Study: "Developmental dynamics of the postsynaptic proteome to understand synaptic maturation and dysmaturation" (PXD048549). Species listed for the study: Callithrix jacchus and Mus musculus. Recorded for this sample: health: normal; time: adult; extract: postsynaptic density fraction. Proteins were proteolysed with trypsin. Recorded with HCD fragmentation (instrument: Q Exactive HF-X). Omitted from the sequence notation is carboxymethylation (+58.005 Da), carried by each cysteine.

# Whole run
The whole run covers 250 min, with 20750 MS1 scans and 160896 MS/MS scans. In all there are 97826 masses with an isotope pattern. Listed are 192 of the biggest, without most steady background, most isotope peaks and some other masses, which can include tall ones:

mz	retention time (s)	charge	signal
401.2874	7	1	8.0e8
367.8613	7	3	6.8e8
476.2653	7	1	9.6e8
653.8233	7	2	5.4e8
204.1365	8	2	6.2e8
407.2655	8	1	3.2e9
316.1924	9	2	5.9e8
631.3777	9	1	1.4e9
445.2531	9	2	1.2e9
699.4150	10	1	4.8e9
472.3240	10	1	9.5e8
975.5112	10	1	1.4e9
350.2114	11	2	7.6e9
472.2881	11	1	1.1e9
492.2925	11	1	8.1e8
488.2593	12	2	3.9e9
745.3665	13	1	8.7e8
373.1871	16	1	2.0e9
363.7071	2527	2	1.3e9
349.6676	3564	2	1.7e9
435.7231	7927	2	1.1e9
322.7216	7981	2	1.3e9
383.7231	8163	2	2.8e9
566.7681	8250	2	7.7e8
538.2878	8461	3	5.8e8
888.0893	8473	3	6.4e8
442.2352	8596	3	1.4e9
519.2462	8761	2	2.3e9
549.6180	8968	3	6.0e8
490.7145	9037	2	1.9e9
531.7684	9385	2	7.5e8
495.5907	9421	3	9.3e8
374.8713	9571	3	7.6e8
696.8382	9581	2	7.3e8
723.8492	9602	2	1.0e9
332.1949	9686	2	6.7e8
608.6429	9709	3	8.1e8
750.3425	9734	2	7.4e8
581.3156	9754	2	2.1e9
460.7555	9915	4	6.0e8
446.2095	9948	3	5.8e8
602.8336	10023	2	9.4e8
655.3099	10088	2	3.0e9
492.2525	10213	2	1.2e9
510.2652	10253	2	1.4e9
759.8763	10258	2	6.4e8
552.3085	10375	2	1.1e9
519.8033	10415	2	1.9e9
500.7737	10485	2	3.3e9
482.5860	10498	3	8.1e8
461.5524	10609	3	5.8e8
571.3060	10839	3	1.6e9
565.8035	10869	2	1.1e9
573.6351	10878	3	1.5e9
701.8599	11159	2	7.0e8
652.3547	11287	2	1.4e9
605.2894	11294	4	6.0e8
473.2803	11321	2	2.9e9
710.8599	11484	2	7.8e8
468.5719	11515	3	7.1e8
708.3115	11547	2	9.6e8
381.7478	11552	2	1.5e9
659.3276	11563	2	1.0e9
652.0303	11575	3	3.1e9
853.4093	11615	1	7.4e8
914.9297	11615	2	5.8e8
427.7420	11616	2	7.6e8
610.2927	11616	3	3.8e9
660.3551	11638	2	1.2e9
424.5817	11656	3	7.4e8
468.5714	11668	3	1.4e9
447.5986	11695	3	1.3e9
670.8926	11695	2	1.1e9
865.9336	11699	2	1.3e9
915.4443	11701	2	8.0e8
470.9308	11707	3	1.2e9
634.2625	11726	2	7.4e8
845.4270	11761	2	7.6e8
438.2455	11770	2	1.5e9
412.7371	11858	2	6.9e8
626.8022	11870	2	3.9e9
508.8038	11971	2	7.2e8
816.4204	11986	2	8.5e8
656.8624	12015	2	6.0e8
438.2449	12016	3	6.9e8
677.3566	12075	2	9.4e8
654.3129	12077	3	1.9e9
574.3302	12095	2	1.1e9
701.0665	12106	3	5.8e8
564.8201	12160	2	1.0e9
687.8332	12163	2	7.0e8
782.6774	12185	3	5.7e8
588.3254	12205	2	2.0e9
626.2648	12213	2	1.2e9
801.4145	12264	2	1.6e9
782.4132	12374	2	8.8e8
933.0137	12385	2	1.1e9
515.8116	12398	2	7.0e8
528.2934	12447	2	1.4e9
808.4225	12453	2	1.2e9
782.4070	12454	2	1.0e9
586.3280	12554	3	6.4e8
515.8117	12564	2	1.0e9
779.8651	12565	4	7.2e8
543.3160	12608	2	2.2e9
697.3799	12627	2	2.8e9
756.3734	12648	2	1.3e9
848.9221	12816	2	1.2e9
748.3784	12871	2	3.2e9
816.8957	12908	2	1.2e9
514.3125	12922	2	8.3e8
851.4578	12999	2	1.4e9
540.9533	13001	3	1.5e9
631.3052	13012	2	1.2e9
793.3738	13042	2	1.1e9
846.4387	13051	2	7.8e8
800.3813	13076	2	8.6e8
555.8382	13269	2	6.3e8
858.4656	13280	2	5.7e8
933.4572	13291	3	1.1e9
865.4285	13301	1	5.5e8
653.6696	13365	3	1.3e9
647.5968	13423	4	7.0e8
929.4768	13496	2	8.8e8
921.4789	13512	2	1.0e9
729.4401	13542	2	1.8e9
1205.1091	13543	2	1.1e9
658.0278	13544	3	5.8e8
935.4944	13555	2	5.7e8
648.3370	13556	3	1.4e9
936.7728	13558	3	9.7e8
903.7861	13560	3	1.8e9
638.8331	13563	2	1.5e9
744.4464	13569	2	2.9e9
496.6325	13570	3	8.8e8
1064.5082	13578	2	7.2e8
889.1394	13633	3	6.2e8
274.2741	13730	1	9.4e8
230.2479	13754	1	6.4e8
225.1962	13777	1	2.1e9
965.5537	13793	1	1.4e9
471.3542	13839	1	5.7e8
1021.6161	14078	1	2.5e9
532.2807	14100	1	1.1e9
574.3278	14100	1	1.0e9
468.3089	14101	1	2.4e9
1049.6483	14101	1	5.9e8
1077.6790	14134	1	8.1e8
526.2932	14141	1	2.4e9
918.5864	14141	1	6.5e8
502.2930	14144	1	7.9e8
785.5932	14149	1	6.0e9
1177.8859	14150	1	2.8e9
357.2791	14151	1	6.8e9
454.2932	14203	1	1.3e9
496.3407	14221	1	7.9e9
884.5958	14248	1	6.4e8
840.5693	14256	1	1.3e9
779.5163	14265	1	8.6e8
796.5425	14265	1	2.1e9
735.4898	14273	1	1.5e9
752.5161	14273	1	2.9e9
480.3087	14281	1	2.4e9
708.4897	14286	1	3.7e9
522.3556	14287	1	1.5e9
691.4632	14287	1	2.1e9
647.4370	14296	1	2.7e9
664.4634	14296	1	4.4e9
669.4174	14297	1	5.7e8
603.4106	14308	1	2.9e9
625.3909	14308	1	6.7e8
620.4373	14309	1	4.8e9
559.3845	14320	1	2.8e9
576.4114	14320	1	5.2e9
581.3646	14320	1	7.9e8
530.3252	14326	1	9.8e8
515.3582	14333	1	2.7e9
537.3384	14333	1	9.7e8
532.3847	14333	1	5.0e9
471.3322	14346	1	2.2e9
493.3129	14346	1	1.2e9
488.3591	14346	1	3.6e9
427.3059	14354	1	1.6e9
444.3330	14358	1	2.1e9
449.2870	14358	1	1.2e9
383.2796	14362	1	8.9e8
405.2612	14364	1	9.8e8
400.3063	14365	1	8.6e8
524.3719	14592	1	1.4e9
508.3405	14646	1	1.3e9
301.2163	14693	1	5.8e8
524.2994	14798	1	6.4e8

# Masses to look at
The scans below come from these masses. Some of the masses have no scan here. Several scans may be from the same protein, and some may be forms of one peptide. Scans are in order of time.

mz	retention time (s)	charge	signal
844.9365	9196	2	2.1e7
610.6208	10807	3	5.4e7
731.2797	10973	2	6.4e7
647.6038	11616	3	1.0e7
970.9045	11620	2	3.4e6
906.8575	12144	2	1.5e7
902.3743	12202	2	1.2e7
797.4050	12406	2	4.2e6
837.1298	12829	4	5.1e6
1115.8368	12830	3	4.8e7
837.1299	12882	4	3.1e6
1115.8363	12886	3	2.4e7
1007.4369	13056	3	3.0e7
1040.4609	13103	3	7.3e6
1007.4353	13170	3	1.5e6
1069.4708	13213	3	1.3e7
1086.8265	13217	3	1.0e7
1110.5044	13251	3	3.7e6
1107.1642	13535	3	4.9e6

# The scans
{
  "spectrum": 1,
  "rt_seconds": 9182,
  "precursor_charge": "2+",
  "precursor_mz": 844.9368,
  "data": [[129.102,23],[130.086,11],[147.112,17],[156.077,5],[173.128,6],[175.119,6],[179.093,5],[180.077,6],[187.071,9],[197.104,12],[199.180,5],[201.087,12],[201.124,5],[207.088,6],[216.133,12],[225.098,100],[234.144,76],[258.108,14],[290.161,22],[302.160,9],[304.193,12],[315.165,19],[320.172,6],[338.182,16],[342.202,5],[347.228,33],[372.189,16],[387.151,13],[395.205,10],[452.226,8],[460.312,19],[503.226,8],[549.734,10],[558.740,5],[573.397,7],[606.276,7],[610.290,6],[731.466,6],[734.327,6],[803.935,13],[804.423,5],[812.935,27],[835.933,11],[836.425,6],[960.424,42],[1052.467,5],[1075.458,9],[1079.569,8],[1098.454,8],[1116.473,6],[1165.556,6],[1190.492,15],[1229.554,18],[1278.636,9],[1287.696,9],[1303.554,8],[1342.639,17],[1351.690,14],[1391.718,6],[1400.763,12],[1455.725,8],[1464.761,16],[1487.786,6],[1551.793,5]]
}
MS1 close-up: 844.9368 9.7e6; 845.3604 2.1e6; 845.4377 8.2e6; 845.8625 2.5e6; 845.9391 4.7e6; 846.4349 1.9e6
Peak annotations: y1-H2O 129.102, y1-NH3 130.086, y1 147.112, int(SL-CO) 173.128, a2 197.104, int(SL) 201.124, b2-H2O 207.088, y2-H2O 216.133, b2 225.098, y2 234.144, int(SLGG) 315.165, b3-H2O 320.172, b3 338.182, y3 347.228, b4 395.205, b5 452.226, y4 460.312, b13-H2O 2+ 549.734, b13 2+ 558.740, y5 573.397, b14-H2O 2+ 606.276, b7 610.290, y7 731.466, parent-CH4SO 2+ 812.935, parent-H2O 2+ 835.933, parent-NH3 2+ 836.425, b13-CH4SO 1052.467, y11 1079.569, b13-H2O 1098.454, b13 1116.473, b14-CH4SO 1165.556, b14 1229.554, b15-CH4SO 1278.636, y15-CH4SO 1287.696, b15 1342.639, y15 1351.690, b16-CH4SO 1391.718, y16-CH4SO 1400.763, b16 1455.725, y16 1464.761, y17 1551.793
Assignment: HSLGGGTGSGM[Oxidation]GTLLISK (secure, 99%)
Protein: Tubulin beta chain (TUBB2B, A0A8I3WLG8) (or a close relative)

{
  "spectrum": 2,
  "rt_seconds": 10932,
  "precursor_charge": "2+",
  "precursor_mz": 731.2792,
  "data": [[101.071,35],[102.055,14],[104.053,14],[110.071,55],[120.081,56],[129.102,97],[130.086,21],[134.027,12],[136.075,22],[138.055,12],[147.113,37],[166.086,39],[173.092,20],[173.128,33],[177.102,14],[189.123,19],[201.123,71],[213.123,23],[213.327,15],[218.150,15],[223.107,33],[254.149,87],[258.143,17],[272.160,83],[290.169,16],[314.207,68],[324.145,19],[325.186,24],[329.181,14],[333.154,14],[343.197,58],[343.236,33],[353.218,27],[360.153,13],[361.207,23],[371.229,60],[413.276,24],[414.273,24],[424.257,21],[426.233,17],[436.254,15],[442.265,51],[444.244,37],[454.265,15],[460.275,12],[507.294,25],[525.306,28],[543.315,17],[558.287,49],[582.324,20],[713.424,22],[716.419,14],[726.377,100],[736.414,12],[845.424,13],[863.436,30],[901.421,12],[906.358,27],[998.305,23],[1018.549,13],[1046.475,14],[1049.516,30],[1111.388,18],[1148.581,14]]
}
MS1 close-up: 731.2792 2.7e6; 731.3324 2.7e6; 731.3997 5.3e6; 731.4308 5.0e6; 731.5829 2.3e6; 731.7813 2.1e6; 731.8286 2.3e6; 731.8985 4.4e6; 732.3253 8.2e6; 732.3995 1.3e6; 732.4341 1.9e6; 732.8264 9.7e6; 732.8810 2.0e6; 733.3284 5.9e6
Peak annotations: immonium Q 101.071, immonium E 102.055, immonium F 120.081, y1 166.086, y2 223.107, b2 258.143, y3-H2O 333.154, b8 998.305, b9 1111.388
Assignment: KESESCDCLQGF (probable, 85%)
Protein: Tubulin beta chain (TUBB2B, A0A8I3WLG8) (or a close relative)

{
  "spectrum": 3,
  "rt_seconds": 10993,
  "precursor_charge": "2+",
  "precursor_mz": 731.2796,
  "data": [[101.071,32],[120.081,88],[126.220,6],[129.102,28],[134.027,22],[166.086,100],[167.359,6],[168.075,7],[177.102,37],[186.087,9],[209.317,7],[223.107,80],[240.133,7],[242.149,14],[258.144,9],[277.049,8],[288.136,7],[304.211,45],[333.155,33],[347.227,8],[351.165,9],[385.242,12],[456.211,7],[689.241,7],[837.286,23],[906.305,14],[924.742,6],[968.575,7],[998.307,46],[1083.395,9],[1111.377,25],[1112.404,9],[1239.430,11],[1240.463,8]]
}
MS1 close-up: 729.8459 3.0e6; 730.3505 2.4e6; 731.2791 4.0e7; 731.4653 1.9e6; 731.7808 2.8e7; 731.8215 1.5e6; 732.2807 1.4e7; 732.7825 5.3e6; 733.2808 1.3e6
Same precursor as scan 2. Shared peaks include that scan's b2, b8, b9, y1 and y2.
Peak annotations: immonium Q 101.071, immonium F 120.081, y1 166.086, int(QG) 186.087, y2 223.107, b2-H2O 240.133, int(LQ) 242.149, b2 258.144, int(CD) 277.049, y3-H2O 333.155, y3 351.165, b4-H2O 456.211, b7 837.286, b8 998.307, a9 1083.395, b9 1111.377, b10 1239.430
Assignment: KESESCDCLQGF (secure, 99%)
Protein: Tubulin beta chain (TUBB2B, A0A8I3WLG8) (or a close relative)

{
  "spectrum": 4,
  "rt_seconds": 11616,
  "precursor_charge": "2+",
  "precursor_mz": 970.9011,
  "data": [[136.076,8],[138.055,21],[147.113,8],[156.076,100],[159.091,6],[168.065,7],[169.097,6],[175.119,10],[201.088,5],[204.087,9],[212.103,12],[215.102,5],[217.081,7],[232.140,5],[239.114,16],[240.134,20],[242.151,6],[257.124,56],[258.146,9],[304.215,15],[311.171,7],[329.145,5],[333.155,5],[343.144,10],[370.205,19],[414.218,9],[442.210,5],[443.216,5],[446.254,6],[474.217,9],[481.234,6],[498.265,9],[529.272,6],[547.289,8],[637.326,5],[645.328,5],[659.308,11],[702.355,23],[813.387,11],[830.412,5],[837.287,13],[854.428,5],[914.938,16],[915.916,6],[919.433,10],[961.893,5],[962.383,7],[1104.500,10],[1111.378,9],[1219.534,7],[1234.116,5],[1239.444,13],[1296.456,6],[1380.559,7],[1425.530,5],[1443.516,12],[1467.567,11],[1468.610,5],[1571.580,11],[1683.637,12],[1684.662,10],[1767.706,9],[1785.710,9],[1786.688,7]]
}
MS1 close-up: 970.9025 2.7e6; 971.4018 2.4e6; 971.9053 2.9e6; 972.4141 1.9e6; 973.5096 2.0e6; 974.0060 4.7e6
Compared with scan 3, the neutral mass is about 479.24 Da heavier. Shared peaks include scan 3's b2, b7, b9 and b10. Shifted by that mass: scan 3's y1 to 645.328 (y5 here), y2 to 702.355 (y6 here), y3 to 830.412 (y7 here).
Peak annotations: y1 156.076, int(ES) 217.081, y2-H2O 239.114, b2-H2O 240.134, y2 257.124, b2 258.146, int(QGF) 333.155, y3 370.205, b4 474.217, y4-NH3 481.234, y4 498.265, y5 645.328, y6 702.355, y7-NH3 813.387, y7 830.412, b7 837.287, parent-H2O 2+ 961.893, parent-NH3 2+ 962.383, y9 1104.500, b9 1111.378, y10 1219.534, b10 1239.444, b11 1296.456, y11 1380.559, b12-H2O 1425.530, b12 1443.516, y12 1467.567, b13 1571.580, y14 1683.637, b14 1684.662, b15-H2O 1767.706, b15 1785.710
Assignment: KESESCDCLQGFQLTH (secure, 99%)
Protein: Tubulin beta chain (TUBB2B, A0A8I3WLG8) (or a close relative)

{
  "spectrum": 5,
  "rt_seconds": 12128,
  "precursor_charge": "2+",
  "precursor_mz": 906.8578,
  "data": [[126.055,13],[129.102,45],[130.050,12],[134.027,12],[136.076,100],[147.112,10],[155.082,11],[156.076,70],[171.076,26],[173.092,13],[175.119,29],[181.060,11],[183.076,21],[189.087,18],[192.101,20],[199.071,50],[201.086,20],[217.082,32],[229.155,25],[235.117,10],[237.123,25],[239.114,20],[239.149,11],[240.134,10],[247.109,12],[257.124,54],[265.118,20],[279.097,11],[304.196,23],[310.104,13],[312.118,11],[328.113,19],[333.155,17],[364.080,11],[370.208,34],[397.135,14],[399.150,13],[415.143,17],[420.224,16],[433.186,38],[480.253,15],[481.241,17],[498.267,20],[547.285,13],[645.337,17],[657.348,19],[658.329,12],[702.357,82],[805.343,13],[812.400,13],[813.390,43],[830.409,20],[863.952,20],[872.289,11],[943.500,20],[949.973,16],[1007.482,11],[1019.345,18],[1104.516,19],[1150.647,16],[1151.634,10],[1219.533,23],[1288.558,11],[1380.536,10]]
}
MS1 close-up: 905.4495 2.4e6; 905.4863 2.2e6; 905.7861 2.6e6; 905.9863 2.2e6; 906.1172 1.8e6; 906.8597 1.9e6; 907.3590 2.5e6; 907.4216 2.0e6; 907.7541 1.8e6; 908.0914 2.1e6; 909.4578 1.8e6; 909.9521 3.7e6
Compared with scan 4, this peptide measures about 128.09 Da lighter. Shared peaks include that scan's y2, y3, y4, y5, y6, y7, y9 and y10.
Peak annotations: y1 156.076, a2 189.087, b2-H2O 199.071, b2 217.082, y2-H2O 239.114, y2 257.124, b3-H2O 328.113, int(QGF) 333.155, int(SCD) 364.080, y3 370.208, b4-H2O 415.143, y4-H2O 480.253, y4-NH3 481.241, y4 498.267, y5 645.337, y6 702.357, y7-H2O 812.400, y7-NH3 813.390, y7 830.409, y8 943.500, y9 1104.516, y10 1219.533
Assignment: ESESCDCLQGFQLTH (secure, 99%)
Protein: Tubulin beta chain (TUBB2B, A0A8I3WLG8) (or a close relative)

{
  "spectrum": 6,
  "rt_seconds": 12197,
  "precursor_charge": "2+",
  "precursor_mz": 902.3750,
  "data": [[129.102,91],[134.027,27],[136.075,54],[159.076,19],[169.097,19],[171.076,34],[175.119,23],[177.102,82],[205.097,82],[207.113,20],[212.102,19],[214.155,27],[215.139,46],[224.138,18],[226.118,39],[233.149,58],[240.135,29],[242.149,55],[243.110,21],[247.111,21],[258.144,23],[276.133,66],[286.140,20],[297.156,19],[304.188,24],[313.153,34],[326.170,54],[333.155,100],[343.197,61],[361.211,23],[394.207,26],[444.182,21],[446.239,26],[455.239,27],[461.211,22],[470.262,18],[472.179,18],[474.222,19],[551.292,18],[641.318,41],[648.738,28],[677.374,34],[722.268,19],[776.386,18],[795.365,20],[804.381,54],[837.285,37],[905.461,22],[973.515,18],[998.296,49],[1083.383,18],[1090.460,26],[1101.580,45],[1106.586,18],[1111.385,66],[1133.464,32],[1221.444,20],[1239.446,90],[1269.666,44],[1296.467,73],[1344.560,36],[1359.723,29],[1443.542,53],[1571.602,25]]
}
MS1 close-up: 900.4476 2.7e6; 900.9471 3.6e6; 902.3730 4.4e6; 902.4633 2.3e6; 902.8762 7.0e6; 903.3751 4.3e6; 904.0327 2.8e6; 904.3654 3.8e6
Against scan 4, the neutral mass is about 137.05 Da lighter. Shared peaks include that scan's b2, b4, b7, b9, b10, b11, b12 and b13. Moved by the same mass: scan 4's y3 to 233.149 (y2 here), y4 to 361.211 (y3 here).
Peak annotations: y2-H2O 215.139, y2 233.149, b2-H2O 240.135, b2 258.144, int(QGF) 333.155, y3-H2O 343.197, y3 361.211, int(LQGF) 446.239, int(QGFQ) 461.211, b4 474.222, b11 2+ 648.738, b6 722.268, b7 837.285, b8 998.296, b9 1111.385, b10-H2O 1221.444, b10 1239.446, b11 1296.467, b12 1443.542, b13 1571.602
Assignment: KESESCDCLQGFQLT (secure, 99%)
Protein: Tubulin beta chain (TUBB2B, A0A8I3WLG8) (or a close relative)

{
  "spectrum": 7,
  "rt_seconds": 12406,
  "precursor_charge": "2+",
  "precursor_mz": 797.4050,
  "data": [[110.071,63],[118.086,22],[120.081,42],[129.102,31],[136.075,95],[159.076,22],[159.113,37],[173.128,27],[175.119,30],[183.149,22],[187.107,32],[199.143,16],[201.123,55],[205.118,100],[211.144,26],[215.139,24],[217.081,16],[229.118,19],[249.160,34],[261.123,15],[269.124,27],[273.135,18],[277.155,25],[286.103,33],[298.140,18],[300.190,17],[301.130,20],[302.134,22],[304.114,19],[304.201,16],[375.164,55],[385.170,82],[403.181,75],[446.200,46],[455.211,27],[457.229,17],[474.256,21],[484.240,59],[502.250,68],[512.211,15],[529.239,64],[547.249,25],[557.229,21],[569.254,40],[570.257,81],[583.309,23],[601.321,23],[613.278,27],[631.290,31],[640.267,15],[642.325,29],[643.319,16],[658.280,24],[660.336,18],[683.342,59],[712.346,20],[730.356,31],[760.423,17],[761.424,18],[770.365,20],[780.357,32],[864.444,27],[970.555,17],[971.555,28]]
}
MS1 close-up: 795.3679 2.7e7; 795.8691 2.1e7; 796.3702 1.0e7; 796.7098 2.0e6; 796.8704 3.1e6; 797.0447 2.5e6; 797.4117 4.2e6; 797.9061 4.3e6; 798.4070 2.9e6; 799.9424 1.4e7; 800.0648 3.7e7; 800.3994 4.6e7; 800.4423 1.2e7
Peak annotations: y1 118.086, immonium Y 136.075, a2 159.113, b2 187.107, y2 205.118, int(SDT-H2O) 286.103, y3-H2O 300.190, b3 302.134, int(SDT) 304.114, int(PYN) 375.164, b4-H2O 385.170, b4 403.181, int(PYNA) 446.200, a5 474.256, b5-H2O 484.240, b5 502.250, int(PYNAT) 547.249, b6-H2O 583.309, b6 601.321, int(PYNATL) 660.336, b7-H2O 712.346, b7 730.356, y8 864.444
Assignment: VSDTVVEPYNATLSV (secure, 99%)
Protein: Tubulin beta chain (TUBB2B, A0A8I3WLG8) (or a close relative)

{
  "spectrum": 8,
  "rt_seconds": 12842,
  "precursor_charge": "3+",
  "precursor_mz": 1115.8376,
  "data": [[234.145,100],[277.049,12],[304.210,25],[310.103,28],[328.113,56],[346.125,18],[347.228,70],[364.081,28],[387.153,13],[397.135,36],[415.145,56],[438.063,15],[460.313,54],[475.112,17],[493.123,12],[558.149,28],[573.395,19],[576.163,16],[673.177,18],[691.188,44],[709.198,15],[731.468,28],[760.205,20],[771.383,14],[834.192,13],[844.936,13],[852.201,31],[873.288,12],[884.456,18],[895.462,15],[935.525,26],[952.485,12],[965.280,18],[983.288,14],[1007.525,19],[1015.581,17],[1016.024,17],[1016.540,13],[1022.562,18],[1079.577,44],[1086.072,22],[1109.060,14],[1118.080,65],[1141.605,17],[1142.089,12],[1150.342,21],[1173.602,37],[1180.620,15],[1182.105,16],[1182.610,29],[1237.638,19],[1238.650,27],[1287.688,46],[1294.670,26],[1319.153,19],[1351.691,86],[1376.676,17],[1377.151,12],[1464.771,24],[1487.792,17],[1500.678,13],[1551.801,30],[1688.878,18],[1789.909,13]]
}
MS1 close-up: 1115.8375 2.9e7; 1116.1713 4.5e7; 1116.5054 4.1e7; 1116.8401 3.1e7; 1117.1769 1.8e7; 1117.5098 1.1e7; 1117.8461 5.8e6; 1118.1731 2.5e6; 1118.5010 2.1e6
Against scan 1, this peptide measures about 1656.63 Da heavier. Recurring here: scan 1's y3, y4, y5, y7, y11, y15, y16 and y17.
Peak annotations: y2 234.145, int(CD) 277.049, b3-H2O 328.113, b3 346.125, y3 347.228, int(SCD) 364.081, b4-H2O 415.145, int(CDC) 438.063, y4 460.313, int(ESCD) 493.123, y5 573.395, b5-H2O 576.163, b6-H2O 691.188, b6 709.198, y7 731.468, y18 2+ 844.936, b7-H2O 852.201, y19 2+ 895.462, y9 935.525, b8-H2O 965.280, b8 983.288, y21-NH3 2+ 1007.525, y11-CH4SO 1015.581, y21 2+ 1016.024, y10 1022.562, y11 1079.577, y23-CH4SO 2+ 1086.072, y23-H2O 2+ 1109.060, y23 2+ 1118.080, y24-NH3 2+ 1173.602, y12 1180.620, y24 2+ 1182.105, y24 2+ isotope 1182.610, y13 1237.638, y25 2+ 1238.650, y15-CH4SO 1287.688, y14 1294.670, y26 2+ 1319.153, y15 1351.691, y27 2+ 1376.676, y16 1464.771, y29 2+ 1500.678, y17 1551.801, y18 1688.878, y19 1789.909
Assignment: ESESCDCLQGFQLTHSLGGGTGSGM[Oxidation]GTLLISK (secure, 99%)
Protein: Tubulin beta chain (TUBB2B, A0A8I3WLG8) (or a close relative)

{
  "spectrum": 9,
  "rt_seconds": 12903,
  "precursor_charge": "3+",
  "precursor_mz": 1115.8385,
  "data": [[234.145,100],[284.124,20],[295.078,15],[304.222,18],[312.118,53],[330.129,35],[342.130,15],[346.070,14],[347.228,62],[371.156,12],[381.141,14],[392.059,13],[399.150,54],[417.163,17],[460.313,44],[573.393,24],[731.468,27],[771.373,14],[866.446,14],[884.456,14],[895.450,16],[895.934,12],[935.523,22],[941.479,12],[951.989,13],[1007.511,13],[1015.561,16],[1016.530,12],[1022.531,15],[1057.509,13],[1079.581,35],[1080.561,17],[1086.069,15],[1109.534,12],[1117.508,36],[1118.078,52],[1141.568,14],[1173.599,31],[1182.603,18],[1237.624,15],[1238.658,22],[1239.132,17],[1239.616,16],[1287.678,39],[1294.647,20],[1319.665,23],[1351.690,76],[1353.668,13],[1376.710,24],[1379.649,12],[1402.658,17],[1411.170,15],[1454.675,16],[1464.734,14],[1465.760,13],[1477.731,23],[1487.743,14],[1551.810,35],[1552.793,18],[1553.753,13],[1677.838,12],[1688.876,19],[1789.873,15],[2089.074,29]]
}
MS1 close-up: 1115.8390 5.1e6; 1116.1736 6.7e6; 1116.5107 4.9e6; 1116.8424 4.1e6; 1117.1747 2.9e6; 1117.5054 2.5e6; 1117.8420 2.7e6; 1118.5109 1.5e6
The same precursor as scan 8. Shared peaks include that scan's y13, y14, y15, y17, y18, y19 2+, y23 2+ and y25 2+.
Peak annotations: y2 234.145, y3 347.228, y4 460.313, y5 573.393, y7 731.468, y19 2+ 895.450, y9 935.523, y20 2+ 951.989, y21-NH3 2+ 1007.511, y11 1079.581, y22-H2O 2+ 1080.561, y23 2+ 1118.078, y24-NH3 2+ 1173.599, y13 1237.624, y25 2+ 1238.658, y14 1294.647, y15 1351.690, y17 1551.810, y18 1688.876
Assignment: ESESCDCLQGFQLTHSLGGGTGSGM[Oxidation]GTLLISK (secure, 99%)
Protein: Tubulin beta chain (TUBB2B, A0A8I3WLG8) (or a close relative)

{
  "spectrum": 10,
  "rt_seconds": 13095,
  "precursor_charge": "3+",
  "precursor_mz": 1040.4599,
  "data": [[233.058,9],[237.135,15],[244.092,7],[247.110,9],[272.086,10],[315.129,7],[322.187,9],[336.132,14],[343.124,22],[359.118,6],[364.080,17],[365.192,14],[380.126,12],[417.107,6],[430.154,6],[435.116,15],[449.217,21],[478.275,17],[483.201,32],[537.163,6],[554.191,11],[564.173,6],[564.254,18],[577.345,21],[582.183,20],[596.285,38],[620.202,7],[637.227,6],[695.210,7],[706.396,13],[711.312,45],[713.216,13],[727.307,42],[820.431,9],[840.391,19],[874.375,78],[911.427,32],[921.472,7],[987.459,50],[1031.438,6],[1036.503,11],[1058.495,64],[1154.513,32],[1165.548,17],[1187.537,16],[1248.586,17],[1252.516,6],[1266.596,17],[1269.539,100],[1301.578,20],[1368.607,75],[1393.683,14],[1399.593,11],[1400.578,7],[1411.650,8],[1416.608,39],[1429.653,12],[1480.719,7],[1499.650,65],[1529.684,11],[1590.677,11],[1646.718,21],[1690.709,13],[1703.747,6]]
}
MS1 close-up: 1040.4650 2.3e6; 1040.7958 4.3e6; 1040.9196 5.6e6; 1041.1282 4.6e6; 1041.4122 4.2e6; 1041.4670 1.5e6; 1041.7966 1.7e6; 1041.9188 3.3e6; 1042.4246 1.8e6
Peak annotations: b2 237.135, int(EN) 244.092, int(NEA) 315.129, y2 322.187, int(DNE) 359.118, b3 365.192, int(DNEA) 430.154, b4 478.275, y3 483.201, b5 577.345, y4 596.285, y5 711.312, b7 820.431, y6 874.375, b8 921.472, y7 987.459, b17 2+ 1031.438, b9 1036.503, y8 1058.495, b10 1165.548, y9 1187.537, b11-H2O 1248.586, b11 1266.596, y10 1301.578, b23 2+ 1399.593, b12-H2O 1411.650, y11 1416.608, b12 1429.653, y12 1529.684, b13 1590.677, y13 1690.709, b14 1703.747
Assignment: VHQLVENTDETYCIDNEALYDICFR (secure, 99%)
Protein: Tubulin beta chain (TUBB2B, A0A8I3WLG8) (or a close relative)

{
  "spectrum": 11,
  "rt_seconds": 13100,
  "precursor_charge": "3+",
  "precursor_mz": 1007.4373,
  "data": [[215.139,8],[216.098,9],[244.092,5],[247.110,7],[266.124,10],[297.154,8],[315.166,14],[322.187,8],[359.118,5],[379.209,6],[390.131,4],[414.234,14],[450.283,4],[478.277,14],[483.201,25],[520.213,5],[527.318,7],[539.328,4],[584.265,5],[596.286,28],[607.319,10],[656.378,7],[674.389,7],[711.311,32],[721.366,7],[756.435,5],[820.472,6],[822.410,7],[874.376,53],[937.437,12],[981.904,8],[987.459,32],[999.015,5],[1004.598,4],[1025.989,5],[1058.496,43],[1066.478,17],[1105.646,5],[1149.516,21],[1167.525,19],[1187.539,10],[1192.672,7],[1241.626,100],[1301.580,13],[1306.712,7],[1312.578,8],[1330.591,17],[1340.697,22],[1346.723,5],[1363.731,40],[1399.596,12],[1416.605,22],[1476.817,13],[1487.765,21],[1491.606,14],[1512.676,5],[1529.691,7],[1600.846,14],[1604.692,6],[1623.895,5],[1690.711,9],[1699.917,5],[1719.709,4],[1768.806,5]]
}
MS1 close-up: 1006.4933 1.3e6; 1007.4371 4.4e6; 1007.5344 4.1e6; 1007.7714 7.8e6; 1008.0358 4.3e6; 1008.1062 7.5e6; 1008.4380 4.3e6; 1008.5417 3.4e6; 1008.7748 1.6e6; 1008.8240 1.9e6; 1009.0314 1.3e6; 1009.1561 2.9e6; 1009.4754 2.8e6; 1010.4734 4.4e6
Relative to scan 10, this peptide measures about 99.07 Da lighter. The peaks in common include scan 10's y6, y7, y8, y9, y10, y11, y12 and y13. Shifted by that mass: that scan's b3 to 266.124 (b2 here), b4 to 379.209 (b3 here), b5 to 478.277 (b4 here), b7 to 721.366 (b6 here), b8 to 822.410 (b7 here).
Peak annotations: int(NT) 216.098, int(EN) 244.092, b2 266.124, y2 322.187, int(DNE) 359.118, b3 379.209, int(CID) 390.131, a4 450.283, b4 478.277, y3 483.201, b10 2+ 584.265, y4 596.286, b5 607.319, y5 711.311, b6 721.366, b7 822.410, y6 874.376, b8 937.437, b16 2+ 981.904, y7 987.459, y8 1058.496, b9 1066.478, b10-H2O 1149.516, b10 1167.525, y9 1187.539, y10 1301.580, b11-H2O 1312.578, b11 1330.591, y11 1416.605, b12 1491.606, y12-NH3 1512.676, y12 1529.691, b13 1604.692, y13 1690.711, b14 1719.709
Assignment: HQLVENTDETYCIDNEALYDICFR (secure, 99%)
Protein: Tubulin beta chain (TUBB2B, A0A8I3WLG8) (or a close relative)

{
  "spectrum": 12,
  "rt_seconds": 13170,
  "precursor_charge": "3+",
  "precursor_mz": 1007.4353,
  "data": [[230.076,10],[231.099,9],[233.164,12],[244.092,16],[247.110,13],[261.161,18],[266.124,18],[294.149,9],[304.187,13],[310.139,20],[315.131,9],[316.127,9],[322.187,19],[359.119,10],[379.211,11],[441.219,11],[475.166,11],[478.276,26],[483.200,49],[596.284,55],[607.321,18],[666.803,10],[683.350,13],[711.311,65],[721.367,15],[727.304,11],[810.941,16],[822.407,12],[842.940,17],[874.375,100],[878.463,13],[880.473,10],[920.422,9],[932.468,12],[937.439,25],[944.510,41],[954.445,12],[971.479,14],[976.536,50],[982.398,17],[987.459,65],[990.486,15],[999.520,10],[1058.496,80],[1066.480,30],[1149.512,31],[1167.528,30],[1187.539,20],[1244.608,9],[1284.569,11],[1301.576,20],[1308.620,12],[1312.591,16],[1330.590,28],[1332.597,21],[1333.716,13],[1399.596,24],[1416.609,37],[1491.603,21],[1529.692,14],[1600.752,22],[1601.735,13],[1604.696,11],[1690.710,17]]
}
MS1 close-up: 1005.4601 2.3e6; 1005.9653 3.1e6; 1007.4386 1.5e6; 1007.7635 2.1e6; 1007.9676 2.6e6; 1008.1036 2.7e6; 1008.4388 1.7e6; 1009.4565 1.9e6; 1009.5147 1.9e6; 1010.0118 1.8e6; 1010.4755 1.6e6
Same precursor as scan 11. Shared peaks include scan 11's y6, y7, y8, y9, y10, y11, y12 and y13.
Peak annotations: int(DN) 230.076, int(ET) 231.099, int(EN) 244.092, b2 266.124, int(NEA) 315.131, y2 322.187, int(DNE) 359.119, b3 379.211, b4 478.276, y3 483.200, y4 596.284, b5 607.321, y5 711.311, b6 721.367, b7 822.407, y6 874.375, b8 937.439, y7 987.459, y8 1058.496, b9 1066.480, b10-H2O 1149.512, b10 1167.528, y9 1187.539, y10 1301.576, b11-H2O 1312.591, b11 1330.590, y11 1416.609, b12 1491.603, y12 1529.692, b13 1604.696, y13 1690.710
Assignment: HQLVENTDETYCIDNEALYDICFR (secure, 99%)
Protein: Tubulin beta chain (TUBB2B, A0A8I3WLG8) (or a close relative)

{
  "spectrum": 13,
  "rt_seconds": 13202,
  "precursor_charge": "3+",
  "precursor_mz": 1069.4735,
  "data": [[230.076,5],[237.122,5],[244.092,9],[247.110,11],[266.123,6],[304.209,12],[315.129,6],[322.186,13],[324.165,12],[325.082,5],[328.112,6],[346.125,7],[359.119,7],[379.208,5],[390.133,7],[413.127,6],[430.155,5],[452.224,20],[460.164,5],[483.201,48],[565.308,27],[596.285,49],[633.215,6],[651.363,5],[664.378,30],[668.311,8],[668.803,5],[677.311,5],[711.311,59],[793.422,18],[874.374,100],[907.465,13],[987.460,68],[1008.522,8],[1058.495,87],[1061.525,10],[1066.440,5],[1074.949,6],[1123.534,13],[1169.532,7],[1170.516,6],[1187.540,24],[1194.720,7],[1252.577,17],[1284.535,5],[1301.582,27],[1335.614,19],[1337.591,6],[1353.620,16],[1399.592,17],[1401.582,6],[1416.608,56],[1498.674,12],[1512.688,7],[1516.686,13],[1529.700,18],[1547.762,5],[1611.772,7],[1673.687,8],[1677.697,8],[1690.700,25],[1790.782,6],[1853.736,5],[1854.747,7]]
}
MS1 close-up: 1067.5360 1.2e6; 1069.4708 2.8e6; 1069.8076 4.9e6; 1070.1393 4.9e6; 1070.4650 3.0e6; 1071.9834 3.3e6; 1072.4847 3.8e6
Relative to scan 10, this peptide measures about 87.04 Da heavier. Recurring here: scan 10's y6, y7, y8, y9, y10, y11, y12 and y13. Shifted by that mass: that scan's b3 to 452.224 (b4 here), b4 to 565.308 (b5 here), b5 to 664.378 (b6 here), b7 to 907.465 (b8 here), b8 to 1008.522 (b9 here).
Peak annotations: int(DN) 230.076, int(EN) 244.092, int(HQ) 266.123, int(NEA) 315.129, y2 322.186, b3 324.165, int(YC) 325.082, int(TDE-H2O) 328.112, int(TDE) 346.125, int(DNE) 359.119, int(HQL) 379.208, int(CID) 390.133, int(DNEA) 430.155, b4 452.224, int(ENTD) 460.164, y3 483.201, b5 565.308, y4 596.285, b6 664.378, b12-H2O 2+ 668.311, b12-NH3 2+ 668.803, b12 2+ 677.311, y5 711.311, b7 793.422, y6 874.374, b8 907.465, y7 987.460, b9 1008.522, y8 1058.495, b18-NH3 2+ 1066.440, b18 2+ 1074.949, b10 1123.534, y9-H2O 1169.532, y9-NH3 1170.516, y9 1187.540, b11 1252.577, y10 1301.582, b12-H2O 1335.614, b12 1353.620, y11-NH3 1399.592, y11 1416.608, b13-H2O 1498.674, b13 1516.686, y12 1529.700, y13-NH3 1673.687, b14 1677.697, y13 1690.700, b15 1790.782
Assignment: SVHQLVENTDETYCIDNEALYDICFR (secure, 99%)
Protein: Tubulin beta chain (TUBB2B, A0A8I3WLG8) (or a close relative)

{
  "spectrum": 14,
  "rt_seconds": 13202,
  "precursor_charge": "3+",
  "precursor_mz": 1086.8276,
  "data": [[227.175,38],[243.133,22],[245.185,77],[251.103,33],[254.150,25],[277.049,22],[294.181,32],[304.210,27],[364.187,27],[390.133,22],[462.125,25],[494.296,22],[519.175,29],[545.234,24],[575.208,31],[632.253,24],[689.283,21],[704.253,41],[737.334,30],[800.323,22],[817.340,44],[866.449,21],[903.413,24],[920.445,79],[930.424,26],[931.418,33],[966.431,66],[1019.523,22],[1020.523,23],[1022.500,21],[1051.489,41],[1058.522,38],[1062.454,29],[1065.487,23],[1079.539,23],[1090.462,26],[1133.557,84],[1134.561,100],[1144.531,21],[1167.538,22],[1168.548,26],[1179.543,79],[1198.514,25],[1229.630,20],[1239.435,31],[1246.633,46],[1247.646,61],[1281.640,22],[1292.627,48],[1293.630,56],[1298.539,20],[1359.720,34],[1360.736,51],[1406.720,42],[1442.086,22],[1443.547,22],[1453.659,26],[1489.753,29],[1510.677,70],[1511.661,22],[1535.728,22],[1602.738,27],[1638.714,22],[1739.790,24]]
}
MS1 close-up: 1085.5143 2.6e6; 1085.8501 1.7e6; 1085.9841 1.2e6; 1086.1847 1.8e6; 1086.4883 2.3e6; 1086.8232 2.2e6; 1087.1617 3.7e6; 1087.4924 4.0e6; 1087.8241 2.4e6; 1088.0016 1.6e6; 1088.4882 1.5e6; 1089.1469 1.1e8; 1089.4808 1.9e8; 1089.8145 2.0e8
Peak annotations: y2-H2O 227.175, y2 245.185, b6-H2O 704.253, y11 1022.500, parent-CH4SO 3+ 1065.487, y12 1079.539, b19 2+ 1090.462, b10 1239.435, b25 2+ 1298.539, b28-H2O 2+ 1442.086, b12 1443.547
Assignment: KESESCDCLQGFQLTHSLGGGTGSGM[Oxidation]GTLLI (uncertain, 60%)
Protein: Tubulin beta chain (TUBB2B, A0A8I3WLG8) (or a close relative), if the peptide is right

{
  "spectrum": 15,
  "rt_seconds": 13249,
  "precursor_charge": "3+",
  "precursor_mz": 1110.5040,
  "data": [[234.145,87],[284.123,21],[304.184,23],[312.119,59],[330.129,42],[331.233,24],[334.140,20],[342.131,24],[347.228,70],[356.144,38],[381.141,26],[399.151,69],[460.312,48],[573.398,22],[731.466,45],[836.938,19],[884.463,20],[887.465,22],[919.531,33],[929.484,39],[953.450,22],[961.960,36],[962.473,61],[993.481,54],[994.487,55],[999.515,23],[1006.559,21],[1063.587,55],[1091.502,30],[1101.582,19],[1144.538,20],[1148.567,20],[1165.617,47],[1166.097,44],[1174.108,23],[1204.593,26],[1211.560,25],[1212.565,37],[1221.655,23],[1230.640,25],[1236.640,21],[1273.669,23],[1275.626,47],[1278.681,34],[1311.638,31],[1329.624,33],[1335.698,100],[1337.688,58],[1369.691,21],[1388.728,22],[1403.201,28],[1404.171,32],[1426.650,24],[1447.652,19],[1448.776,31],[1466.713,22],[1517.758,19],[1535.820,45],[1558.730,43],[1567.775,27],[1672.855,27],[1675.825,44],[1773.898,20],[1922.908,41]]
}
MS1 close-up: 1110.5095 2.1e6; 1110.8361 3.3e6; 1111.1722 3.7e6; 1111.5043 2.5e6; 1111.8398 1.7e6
Against scan 8, this peptide measures about 16.00 Da lighter. Shared peaks include that scan's y2, y3, y4, y5 and y7. Moved by the same mass: that scan's y9 to 919.531, y10 to 1006.559, y11 to 1063.587, y13 to 1221.655, y14 to 1278.681.
Peak annotations: y2 234.145, y3 347.228, y4 460.312, y5 573.398, y7 731.466, y18 2+ 836.938, y19 2+ 887.465, y9 919.531, y21-NH3 2+ 999.515, y10 1006.559, y11 1063.587, y23-NH3 2+ 1101.582, y24 2+ 1174.108, y13 1221.655, y25 2+ 1230.640, y14 1278.681, y15 1335.698, y16 1448.776, y17 1535.820, y18 1672.855, y19 1773.898
Assignment: ESESCDCLQGFQLTHSLGGGTGSGMGTLLISK (secure, 99%)
Protein: Tubulin beta chain (TUBB2B, A0A8I3WLG8) (or a close relative)

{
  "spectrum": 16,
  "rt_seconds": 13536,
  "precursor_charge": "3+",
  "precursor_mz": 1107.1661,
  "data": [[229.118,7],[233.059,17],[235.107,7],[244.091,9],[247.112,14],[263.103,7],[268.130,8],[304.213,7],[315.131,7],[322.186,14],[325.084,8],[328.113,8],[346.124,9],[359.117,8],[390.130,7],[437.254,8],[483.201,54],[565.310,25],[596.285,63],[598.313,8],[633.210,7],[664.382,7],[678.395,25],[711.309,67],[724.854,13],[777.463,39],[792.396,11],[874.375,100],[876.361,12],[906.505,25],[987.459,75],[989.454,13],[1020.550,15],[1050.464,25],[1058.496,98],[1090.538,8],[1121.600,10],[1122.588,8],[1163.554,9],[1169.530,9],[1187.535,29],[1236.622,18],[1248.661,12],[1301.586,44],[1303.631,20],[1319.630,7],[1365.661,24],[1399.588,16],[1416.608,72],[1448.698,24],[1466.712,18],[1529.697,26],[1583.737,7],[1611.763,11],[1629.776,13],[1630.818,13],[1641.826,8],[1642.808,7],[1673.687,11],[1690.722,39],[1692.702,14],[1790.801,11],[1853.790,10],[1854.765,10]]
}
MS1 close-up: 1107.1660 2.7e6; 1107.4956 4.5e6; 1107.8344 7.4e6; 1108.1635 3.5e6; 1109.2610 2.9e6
Relative to scan 13, this peptide measures about 113.08 Da heavier. The peaks in common include scan 13's y6, y7, y8, y9, y10, y11, y12 and y13. Moved by the same mass: that scan's b3 to 437.254 (b4 here), b4 to 565.310 (b5 here), b5 to 678.395 (b6 here), b6 to 777.463 (b7 here), b7 to 906.505 (b8 here).
Peak annotations: int(VE) 229.118, int(EN) 244.091, int(NEA) 315.131, y2 322.186, int(YC) 325.084, int(TDE-H2O) 328.113, int(TDE) 346.124, int(DNE) 359.117, int(CID) 390.130, b4 437.254, y3 483.201, b5 565.310, y4 596.285, b6 678.395, y5 711.309, b13-H2O 2+ 724.854, b7 777.463, y6 874.375, b8 906.505, y7 987.459, b9 1020.550, y8 1058.496, b10 1121.600, y9-H2O 1169.530, y9 1187.535, b11 1236.622, y10 1301.586, b12 1365.661, y11-NH3 1399.588, y11 1416.608, b13-H2O 1448.698, b13 1466.712, y12 1529.697, b14-H2O 1611.763, b14 1629.776, y13-NH3 1673.687, y13 1690.722, b15 1790.801, y14 1853.790
Assignment: LSVHQLVENTDETYCIDNEALYDICFR (secure, 99%)
Protein: Tubulin beta chain (TUBB2B, A0A8I3WLG8) (or a close relative)

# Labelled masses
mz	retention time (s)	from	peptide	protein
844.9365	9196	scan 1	HSLGGGTGSGM[Oxidation]GTLLISK	TUBB2B (or a close relative)
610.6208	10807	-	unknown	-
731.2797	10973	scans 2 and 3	KESESCDCLQGF	TUBB2B (or a close relative)
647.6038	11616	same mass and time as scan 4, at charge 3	KESESCDCLQGFQLTH	TUBB2B (or a close relative)
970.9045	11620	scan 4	KESESCDCLQGFQLTH	TUBB2B (or a close relative)
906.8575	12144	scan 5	ESESCDCLQGFQLTH	TUBB2B (or a close relative)
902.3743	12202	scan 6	KESESCDCLQGFQLT	TUBB2B (or a close relative)
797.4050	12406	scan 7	VSDTVVEPYNATLSV	TUBB2B (or a close relative)
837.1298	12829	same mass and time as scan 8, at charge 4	ESESCDCLQGFQLTHSLGGGTGSGM[Oxidation]GTLLISK	TUBB2B (or a close relative)
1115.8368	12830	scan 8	ESESCDCLQGFQLTHSLGGGTGSGM[Oxidation]GTLLISK	TUBB2B (or a close relative)
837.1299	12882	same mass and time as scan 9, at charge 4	ESESCDCLQGFQLTHSLGGGTGSGM[Oxidation]GTLLISK	TUBB2B (or a close relative)
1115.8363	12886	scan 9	ESESCDCLQGFQLTHSLGGGTGSGM[Oxidation]GTLLISK	TUBB2B (or a close relative)
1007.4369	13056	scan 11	HQLVENTDETYCIDNEALYDICFR	TUBB2B (or a close relative)
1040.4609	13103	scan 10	VHQLVENTDETYCIDNEALYDICFR	TUBB2B (or a close relative)
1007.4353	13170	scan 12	HQLVENTDETYCIDNEALYDICFR	TUBB2B (or a close relative)
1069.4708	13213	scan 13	SVHQLVENTDETYCIDNEALYDICFR	TUBB2B (or a close relative)
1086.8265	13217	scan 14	KESESCDCLQGFQLTHSLGGGTGSGM[Oxidation]GTLLI (uncertain)	TUBB2B (or a close relative), if the peptide is right
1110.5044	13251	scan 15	ESESCDCLQGFQLTHSLGGGTGSGMGTLLISK	TUBB2B (or a close relative)
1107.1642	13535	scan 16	LSVHQLVENTDETYCIDNEALYDICFR	TUBB2B (or a close relative)

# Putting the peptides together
- Scans 1, 2, 3, 4, 5, 6, 7, 8, 9, 10, 11, 12, 13, 15 and 16: 11 peptides of Tubulin beta chain (TUBB2B, A0A8I3WLG8). These scans cover residues 122-154 and 175-213 of its 499 residues. Each could also come from a close relative. Scan 14 may belong here too.